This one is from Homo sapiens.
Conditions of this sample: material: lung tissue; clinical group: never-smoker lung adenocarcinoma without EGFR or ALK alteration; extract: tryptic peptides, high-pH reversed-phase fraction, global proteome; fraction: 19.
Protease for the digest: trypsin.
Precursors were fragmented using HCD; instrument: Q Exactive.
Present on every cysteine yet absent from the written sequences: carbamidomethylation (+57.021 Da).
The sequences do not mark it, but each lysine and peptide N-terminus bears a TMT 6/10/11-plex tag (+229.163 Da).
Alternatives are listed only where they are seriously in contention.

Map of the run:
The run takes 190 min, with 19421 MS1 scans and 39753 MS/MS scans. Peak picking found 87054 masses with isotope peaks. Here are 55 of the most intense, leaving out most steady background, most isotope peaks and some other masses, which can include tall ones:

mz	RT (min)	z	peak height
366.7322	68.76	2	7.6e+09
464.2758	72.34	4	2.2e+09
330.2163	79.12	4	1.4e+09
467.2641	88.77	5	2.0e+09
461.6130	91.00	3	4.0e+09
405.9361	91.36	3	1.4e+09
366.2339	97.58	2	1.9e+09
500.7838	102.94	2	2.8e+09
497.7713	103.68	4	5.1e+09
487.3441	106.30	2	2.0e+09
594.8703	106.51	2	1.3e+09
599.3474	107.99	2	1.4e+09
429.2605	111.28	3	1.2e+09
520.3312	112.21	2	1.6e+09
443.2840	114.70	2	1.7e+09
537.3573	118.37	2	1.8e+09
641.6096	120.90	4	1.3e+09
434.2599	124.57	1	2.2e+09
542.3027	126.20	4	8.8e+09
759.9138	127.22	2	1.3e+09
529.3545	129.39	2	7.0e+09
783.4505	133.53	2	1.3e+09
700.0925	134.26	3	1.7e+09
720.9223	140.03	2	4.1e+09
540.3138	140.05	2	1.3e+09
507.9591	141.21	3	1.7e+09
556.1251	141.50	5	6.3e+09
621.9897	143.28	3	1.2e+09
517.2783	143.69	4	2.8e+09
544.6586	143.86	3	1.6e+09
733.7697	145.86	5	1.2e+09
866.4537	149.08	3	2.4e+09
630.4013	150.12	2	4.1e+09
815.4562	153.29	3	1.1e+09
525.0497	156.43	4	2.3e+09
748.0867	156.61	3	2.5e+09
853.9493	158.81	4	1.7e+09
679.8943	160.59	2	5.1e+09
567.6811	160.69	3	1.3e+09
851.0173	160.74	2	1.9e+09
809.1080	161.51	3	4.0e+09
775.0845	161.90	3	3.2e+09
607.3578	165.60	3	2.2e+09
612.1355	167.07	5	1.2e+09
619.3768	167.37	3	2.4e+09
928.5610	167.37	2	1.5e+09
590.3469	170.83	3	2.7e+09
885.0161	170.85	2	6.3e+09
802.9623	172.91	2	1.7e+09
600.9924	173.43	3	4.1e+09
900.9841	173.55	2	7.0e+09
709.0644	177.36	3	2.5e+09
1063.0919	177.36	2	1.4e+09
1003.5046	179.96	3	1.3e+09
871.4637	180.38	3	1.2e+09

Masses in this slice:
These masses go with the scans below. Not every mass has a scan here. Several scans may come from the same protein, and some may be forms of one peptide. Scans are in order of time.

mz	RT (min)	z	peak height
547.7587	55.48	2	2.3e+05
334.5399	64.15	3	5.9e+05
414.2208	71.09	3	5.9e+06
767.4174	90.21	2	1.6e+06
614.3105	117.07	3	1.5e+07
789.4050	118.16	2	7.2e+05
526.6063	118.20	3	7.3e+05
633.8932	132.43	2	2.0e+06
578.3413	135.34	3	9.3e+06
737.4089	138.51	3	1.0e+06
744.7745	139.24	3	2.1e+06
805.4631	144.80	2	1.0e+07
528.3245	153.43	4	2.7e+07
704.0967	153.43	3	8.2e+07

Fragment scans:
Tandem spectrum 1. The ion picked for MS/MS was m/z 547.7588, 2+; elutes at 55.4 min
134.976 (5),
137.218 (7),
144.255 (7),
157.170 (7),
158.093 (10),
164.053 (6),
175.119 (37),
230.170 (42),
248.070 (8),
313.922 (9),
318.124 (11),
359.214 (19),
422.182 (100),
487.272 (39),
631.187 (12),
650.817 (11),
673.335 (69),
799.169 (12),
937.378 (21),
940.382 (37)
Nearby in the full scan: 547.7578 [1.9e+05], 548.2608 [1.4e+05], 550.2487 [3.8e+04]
Best candidate: EQADSCR (fairly confident)
Source protein: Tripartite motif-containing protein 14 (TRIM14, Q14142)
Identified fragments:
y3+ 422.182
b4+ 673.335
tag ion 230.170
b2+ 487.272
y1+ 175.119
b1+ 359.214
y2-NH3+ 318.124
y1-NH3+ 158.093
int(SC) 248.070

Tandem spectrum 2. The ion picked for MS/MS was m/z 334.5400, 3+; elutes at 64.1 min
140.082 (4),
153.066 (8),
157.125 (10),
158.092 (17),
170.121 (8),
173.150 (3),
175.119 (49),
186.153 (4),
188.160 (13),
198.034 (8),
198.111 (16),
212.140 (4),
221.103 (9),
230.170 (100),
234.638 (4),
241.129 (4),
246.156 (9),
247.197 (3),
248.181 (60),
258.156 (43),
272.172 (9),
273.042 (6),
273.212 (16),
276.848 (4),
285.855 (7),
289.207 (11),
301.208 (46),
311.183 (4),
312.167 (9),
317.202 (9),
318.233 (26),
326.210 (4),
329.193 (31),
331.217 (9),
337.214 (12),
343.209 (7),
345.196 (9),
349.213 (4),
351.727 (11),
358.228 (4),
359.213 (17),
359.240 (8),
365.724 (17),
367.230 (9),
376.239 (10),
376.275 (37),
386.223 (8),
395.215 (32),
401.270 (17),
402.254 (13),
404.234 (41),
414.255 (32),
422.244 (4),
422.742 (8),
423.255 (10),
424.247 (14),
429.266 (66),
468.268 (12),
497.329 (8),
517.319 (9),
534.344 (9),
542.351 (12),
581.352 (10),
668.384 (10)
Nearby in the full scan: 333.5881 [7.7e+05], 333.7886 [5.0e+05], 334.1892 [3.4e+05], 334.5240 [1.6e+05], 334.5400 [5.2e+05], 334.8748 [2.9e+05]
Best candidate: SSLRGPR (confident)
Source protein: Segment polarity protein dishevelled homolog DVL-3 (DVL3, Q92997)
Identified fragments:
tag ion 230.170
y1+ 175.119
b2+ 404.234
b6++ 414.255
y3+ 329.193
y1-NH3+ 158.092
b5++ 365.724
b4++ 337.214
y4-NH3+ 468.268
a1+ 289.207
y5-NH3+ 581.352
a2+ 376.239
y6-NH3+ 668.384
y2+ 272.172
b3+ 517.319
b1+ 317.202
y3-NH3+ 312.167
b2-H2O+ 386.223
y6++ 343.209
y3-H2O+ 311.183
y4-NH3++ 234.638

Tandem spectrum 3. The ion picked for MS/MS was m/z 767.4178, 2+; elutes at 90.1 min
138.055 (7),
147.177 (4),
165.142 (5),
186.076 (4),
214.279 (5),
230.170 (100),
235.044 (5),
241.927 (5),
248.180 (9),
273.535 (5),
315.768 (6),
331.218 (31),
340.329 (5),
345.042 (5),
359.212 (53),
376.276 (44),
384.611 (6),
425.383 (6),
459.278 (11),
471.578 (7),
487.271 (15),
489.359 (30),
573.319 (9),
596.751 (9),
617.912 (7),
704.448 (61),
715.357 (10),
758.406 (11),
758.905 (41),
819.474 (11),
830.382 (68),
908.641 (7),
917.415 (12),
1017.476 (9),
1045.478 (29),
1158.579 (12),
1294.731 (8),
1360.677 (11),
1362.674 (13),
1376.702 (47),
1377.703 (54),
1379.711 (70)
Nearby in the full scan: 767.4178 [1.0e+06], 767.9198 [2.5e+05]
Best candidate: EQNNDSQLK (confident)
Source protein: Structural maintenance of chromosomes protein 2 (SMC2, O95347)
Identified fragments:
tag ion 230.170
b5+ 830.382
y4+ 704.448
b1+ 359.212
y1+ 376.276
precursor-NH3++ 758.905
a1+ 331.218
y2+ 489.359
b7+ 1045.478
b2+ 487.271
b6+ 917.415
y5+ 819.474
a2+ 459.278
precursor-H2O++ 758.406
b4+ 715.357
a3+ 573.319
a7+ 1017.476

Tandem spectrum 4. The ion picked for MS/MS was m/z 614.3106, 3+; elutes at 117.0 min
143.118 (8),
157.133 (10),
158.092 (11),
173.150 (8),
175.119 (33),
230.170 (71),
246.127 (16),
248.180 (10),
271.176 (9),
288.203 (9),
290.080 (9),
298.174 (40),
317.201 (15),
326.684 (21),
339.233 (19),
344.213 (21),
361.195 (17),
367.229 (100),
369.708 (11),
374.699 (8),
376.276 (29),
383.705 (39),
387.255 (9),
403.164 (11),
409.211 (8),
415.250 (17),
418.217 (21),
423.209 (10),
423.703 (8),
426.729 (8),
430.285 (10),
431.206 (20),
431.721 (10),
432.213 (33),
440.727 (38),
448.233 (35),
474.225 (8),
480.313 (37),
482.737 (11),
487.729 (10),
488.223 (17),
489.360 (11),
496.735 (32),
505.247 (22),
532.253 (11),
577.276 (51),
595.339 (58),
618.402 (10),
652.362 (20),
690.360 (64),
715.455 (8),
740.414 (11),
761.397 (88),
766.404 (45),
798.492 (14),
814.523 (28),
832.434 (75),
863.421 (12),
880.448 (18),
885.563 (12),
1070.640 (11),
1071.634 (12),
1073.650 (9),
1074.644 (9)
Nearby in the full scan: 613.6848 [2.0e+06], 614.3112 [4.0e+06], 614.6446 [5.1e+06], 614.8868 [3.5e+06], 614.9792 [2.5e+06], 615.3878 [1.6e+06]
Best candidate: HLDGNNEAALECLR (confident)
Source protein: Interferon-induced protein with tetratricopeptide repeats 3 (IFIT3, O14879)
Identified fragments:
b1+ 367.229
y6+ 761.397
y7+ 832.434
tag ion 230.170
y5+ 690.360
b3+ 595.339
y4+ 577.276
b5+ 766.404
b3++ 298.174
b5++ 383.705
b6++ 440.727
b2+ 480.313
y3+ 448.233
y1+ 175.119
b6-NH3++ 432.213
b7-NH3++ 496.735
b7++ 505.247
b4++ 326.684
y3-NH3+ 431.206
b4+ 652.362
a1+ 339.233
b6+ 880.448
b6-NH3+ 863.421
b8-NH3++ 532.253
int(LEC) 403.164
y1-NH3+ 158.092
b6-H2O++ 431.721
y2-NH3+ 271.176
int(EC) 290.080
y2+ 288.203
b5-H2O++ 374.699
Another precursor seems to contribute: NAPVELK [z=2] - y1+ 376.276, b2+ 415.250, y2+ 489.360, y3+ 618.402, b5+ 740.414, y5+ 814.523, y6+ 885.563

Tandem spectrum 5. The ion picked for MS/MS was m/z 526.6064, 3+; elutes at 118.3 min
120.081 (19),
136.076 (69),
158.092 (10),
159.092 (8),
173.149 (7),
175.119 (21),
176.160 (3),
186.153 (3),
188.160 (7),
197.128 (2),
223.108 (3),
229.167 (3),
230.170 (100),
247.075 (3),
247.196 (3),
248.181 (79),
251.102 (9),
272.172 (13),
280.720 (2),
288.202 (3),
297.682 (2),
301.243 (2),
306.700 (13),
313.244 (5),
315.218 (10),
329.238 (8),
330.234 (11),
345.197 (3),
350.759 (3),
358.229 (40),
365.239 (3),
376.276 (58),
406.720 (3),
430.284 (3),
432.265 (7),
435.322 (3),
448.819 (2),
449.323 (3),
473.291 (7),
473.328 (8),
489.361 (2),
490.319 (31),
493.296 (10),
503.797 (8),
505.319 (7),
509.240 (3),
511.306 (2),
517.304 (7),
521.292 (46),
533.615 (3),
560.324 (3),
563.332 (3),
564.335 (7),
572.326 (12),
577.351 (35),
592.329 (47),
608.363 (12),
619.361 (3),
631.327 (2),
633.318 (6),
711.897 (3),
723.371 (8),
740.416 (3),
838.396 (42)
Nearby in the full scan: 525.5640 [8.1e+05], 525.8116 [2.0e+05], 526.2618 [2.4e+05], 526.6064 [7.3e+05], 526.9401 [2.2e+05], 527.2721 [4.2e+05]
Best candidate: QYAMDYSNK (confident)
Source protein: Interferon-induced protein with tetratricopeptide repeats 3 (IFIT3, O14879)
Identified fragments:
tag ion 230.170
immonium Y 136.076
y1+ 376.276
b3+ 592.329
b2+ 521.292
b5+ 838.396
b1+ 358.229
y3+ 577.351
y2+ 490.319
a1+ 330.234
a2+ 493.296
int(YS) 251.102
b4+ 723.371
y2-NH3+ 473.291
a3+ 564.335
int(YS-CO) 223.108
int(MD) 247.075
y3-NH3+ 560.324
y4+ 740.416

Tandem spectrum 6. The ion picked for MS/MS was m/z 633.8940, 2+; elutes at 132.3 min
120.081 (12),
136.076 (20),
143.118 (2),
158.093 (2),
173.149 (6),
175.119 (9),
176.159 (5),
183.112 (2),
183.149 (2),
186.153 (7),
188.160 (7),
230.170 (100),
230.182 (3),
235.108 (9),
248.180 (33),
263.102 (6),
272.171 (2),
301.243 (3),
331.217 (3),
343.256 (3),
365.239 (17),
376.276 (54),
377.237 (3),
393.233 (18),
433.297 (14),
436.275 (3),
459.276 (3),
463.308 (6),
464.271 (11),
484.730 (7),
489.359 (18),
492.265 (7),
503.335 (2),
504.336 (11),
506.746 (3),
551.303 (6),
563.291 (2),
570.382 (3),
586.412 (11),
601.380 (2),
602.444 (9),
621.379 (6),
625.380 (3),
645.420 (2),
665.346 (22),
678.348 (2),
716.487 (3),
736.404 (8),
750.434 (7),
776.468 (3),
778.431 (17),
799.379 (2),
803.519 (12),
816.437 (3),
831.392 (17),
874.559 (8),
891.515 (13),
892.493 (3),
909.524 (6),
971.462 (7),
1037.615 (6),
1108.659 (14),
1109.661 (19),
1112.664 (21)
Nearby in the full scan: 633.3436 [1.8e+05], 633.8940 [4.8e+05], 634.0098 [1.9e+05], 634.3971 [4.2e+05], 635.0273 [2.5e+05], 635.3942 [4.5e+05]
Best candidate: YASNLLK (confident)
Source protein: Segment polarity protein dishevelled homolog DVL-3 (DVL3, Q92997)
Identified fragments:
tag ion 230.170
y1+ 376.276
b4+ 665.346
immonium Y 136.076
y2+ 489.359
b1+ 393.233
a1+ 365.239
b5+ 778.431
b6+ 891.515
y5+ 803.519
b2+ 464.271
y3+ 602.444
y6+ 874.559
a5+ 750.434
b3+ 551.303
y4+ 716.487
precursor-NH3++ 625.380
a2+ 436.275

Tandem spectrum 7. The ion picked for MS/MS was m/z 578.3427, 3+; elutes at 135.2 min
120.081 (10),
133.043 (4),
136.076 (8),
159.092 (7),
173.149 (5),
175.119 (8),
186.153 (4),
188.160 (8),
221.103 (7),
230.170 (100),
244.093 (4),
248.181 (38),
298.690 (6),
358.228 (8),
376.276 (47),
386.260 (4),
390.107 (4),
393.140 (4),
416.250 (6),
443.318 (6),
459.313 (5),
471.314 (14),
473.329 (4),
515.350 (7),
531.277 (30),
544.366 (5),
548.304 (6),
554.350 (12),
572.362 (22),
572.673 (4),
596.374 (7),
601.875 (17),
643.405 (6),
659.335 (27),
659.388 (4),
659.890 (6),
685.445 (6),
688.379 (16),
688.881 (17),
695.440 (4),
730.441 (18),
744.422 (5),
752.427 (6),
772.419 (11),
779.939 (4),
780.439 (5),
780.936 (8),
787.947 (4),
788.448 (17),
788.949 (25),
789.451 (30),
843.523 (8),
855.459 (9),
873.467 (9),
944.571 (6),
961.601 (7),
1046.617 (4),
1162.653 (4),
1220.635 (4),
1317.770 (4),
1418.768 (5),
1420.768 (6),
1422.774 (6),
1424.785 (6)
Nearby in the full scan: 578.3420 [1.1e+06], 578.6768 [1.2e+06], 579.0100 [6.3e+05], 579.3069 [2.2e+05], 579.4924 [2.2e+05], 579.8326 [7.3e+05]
Best candidate: WDQLTLSQRK (confident)
Source protein: Metalloproteinase inhibitor 3 (TIMP3, P35625)
Identified fragments:
tag ion 230.170
y1+ 376.276
b2+ 531.277
b3+ 659.335
y4-NH3+ 730.441
y8++ 601.875
b4+ 772.419
b5-H2O+ 855.459
b5+ 873.467
y5-NH3+ 843.523
y2-NH3+ 515.350
y6+ 961.601
immonium W 159.092
b1+ 416.250
y9++ isotope 659.890
y6-NH3+ 944.571
y3-NH3+ 643.405
a4+ 744.422
y9++ 659.388
y9+ 1317.770

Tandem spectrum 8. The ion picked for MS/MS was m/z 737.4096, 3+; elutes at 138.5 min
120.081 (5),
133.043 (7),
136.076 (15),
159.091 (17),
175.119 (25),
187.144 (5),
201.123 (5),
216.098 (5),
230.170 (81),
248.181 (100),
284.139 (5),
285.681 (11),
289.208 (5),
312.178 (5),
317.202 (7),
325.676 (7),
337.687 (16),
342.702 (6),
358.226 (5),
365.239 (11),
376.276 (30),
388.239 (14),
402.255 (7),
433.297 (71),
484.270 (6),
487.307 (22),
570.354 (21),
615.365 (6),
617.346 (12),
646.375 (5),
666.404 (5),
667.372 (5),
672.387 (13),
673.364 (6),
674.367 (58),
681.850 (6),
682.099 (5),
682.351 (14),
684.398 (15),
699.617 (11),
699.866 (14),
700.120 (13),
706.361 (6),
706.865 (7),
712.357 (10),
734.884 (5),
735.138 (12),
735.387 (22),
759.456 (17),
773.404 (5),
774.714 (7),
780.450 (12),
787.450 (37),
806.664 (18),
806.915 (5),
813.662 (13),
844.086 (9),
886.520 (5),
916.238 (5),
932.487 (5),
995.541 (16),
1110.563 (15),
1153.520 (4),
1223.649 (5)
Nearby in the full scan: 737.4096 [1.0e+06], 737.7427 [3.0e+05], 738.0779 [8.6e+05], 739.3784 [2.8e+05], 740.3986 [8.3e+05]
Best candidate: TATNGLVTLDNTNLQIHR (confident)
Source protein: Probable E3 ubiquitin-protein ligase HECTD4 (HECTD4, Q9Y4D8)
Identified fragments:
tag ion 230.170
b5+ 674.367
b6+ 787.450
y1+ 175.119
a6+ 759.456
y8+ 995.541
y9+ 1110.563
y6+ 780.450
b4+ 617.346
b2+ 402.255
y5+ 666.404
y2+ 312.178
y10+ 1223.649
b7+ 886.520
a5+ 646.375

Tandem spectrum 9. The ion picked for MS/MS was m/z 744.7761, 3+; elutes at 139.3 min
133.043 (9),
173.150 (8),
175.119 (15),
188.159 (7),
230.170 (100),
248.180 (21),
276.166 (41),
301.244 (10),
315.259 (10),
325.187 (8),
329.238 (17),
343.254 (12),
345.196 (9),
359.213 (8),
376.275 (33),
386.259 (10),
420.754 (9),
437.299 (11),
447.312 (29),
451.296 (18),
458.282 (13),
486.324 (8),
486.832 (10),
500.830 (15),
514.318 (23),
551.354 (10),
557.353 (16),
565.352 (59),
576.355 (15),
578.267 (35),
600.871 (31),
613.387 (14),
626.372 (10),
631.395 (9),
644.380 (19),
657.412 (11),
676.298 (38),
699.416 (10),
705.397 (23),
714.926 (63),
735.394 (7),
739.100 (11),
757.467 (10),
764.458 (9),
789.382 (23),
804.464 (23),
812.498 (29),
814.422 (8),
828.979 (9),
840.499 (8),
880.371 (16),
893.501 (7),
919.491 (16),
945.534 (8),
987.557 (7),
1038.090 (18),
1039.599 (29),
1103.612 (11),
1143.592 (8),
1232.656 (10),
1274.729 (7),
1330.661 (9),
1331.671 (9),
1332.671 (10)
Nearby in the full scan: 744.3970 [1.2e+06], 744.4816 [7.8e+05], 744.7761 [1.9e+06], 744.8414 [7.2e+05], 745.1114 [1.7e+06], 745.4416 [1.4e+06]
Best candidate: LSNKVEAIDVEEAK (confident)
Source protein: DNA replication licensing factor MCM4 (MCM4, P33991)
Identified fragments:
tag ion 230.170
b9++ 714.926
b6++ 565.352
y1+ 376.275
b7++ 600.871
y2+ 447.312
y5+ 804.464
y4+ 705.397
b4++ 451.296
y6+ 919.491
b5++ 500.830
y3+ 576.355
b1+ 343.254
b8++ 657.412
precursor-NH3+++ 739.100
y8+ 1103.612
a1+ 315.259
y9+ 1232.656
b11++ 828.979
b10++ 764.458
y13++ 945.534
b12++ 893.501

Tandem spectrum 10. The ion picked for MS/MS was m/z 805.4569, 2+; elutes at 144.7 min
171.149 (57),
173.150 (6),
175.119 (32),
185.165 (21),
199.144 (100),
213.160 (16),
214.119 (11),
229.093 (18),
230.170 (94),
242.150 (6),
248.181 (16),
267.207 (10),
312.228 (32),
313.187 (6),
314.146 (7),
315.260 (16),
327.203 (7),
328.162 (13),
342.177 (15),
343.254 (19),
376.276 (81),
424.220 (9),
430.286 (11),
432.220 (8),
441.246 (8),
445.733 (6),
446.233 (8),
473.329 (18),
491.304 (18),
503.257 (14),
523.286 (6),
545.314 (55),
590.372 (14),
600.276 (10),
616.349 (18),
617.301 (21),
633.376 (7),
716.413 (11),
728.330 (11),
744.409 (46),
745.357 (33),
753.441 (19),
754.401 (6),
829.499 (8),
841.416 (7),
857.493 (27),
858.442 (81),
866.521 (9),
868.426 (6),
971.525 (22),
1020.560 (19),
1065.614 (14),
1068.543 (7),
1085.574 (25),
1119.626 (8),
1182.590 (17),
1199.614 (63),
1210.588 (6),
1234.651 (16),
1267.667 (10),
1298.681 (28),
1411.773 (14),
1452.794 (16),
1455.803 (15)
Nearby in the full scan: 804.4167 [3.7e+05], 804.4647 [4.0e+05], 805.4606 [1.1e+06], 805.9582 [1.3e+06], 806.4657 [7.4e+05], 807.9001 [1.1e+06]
Best candidate: LSDAQIYVDK (fairly confident)
Source protein: Interferon-induced protein with tetratricopeptide repeats 3 (IFIT3, O14879)
Identified fragments:
tag ion 230.170
y1+ 376.276
b3+ 545.314
b5+ 744.409
b6+ 857.493
b1+ 343.254
y4+ 753.441
b7+ 1020.560
b4+ 616.349
y2+ 491.304
b9+ 1234.651
a1+ 315.260
y7+ 1065.614
y3+ 590.372
b2+ 430.286
a5+ 716.413
y9+ 1267.667
y5+ 866.521
b8+ 1119.626
a6+ 829.499
int(AQI) 313.187

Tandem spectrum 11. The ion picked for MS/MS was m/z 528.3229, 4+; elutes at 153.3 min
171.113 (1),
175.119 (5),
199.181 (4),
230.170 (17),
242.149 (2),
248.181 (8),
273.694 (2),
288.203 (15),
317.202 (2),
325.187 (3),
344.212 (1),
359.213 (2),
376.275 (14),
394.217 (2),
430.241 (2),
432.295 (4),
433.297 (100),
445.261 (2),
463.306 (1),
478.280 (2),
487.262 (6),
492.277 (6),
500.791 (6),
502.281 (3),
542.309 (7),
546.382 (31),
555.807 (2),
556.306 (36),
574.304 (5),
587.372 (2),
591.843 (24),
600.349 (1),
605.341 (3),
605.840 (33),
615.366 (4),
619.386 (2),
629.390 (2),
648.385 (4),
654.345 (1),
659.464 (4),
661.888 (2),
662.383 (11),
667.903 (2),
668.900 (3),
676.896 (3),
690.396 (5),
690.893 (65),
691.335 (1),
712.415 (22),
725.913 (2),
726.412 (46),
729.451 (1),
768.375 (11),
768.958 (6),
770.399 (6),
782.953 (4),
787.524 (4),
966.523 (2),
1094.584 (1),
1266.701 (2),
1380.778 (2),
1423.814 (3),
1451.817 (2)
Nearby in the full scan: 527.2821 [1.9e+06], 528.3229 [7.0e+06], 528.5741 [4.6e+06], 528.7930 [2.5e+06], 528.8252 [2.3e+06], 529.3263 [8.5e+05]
Best candidate: SQEGRPVQVIGALIGK (confident)
Source protein: COP9 signalosome complex subunit 6 (COPS6, Q7L5N1)
Identified fragments:
y2+ 433.297
b11++ 690.893
b12++ 726.412
b8++ 556.306
b9++ 605.840
y3+ 546.382
tag ion 230.170
y1+ 376.275
b10++ 662.383
b5-NH3+ 770.399
b7++ 492.277
b3+ 574.304
y6+ 787.524
y4+ 659.464
b13++ 782.953
a12+ 1423.814
int(PVQ) 325.187
b1+ 317.202
b2+ 445.261
b11+ 1380.778
int(IGA) 242.149
y3++ 273.694
b7-NH3+ 966.523
b5++ 394.217
b12+ 1451.817
int(IG) 171.113
b8-NH3+ 1094.584

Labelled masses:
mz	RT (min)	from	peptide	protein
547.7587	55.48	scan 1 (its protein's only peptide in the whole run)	EQADSCR	TRIM14 (rests on one peptide)
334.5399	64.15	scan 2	SSLRGPR	DVL3
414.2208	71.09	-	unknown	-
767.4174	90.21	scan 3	EQNNDSQLK	SMC2
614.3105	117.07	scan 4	HLDGNNEAALECLR	IFIT3
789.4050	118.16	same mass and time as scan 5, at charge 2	QYAMDYSNK	IFIT3
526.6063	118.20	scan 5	QYAMDYSNK	IFIT3
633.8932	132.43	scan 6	YASNLLK	DVL3
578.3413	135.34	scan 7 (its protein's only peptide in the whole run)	WDQLTLSQRK	TIMP3 (rests on one peptide)
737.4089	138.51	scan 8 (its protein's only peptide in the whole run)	TATNGLVTLDNTNLQIHR	HECTD4 (rests on one peptide)
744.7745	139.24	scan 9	LSNKVEAIDVEEAK	MCM4
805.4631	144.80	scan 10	LSDAQIYVDK	IFIT3
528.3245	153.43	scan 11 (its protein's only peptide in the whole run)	SQEGRPVQVIGALIGK	COPS6 (rests on one peptide)
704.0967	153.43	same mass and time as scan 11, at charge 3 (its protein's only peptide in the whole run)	SQEGRPVQVIGALIGK	COPS6 (rests on one peptide)

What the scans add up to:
- Scans 2 and 6: 2 peptides of Segment polarity protein dishevelled homolog DVL-3 (DVL3, Q92997). These scans cover residues 467-473 and 611-617 of its 716 residues.
- Scans 4, 5 and 10: 3 peptides of Interferon-induced protein with tetratricopeptide repeats 3 (IFIT3, O14879). These scans cover residues 62-75, 110-119 and 312-320 of its 490 residues.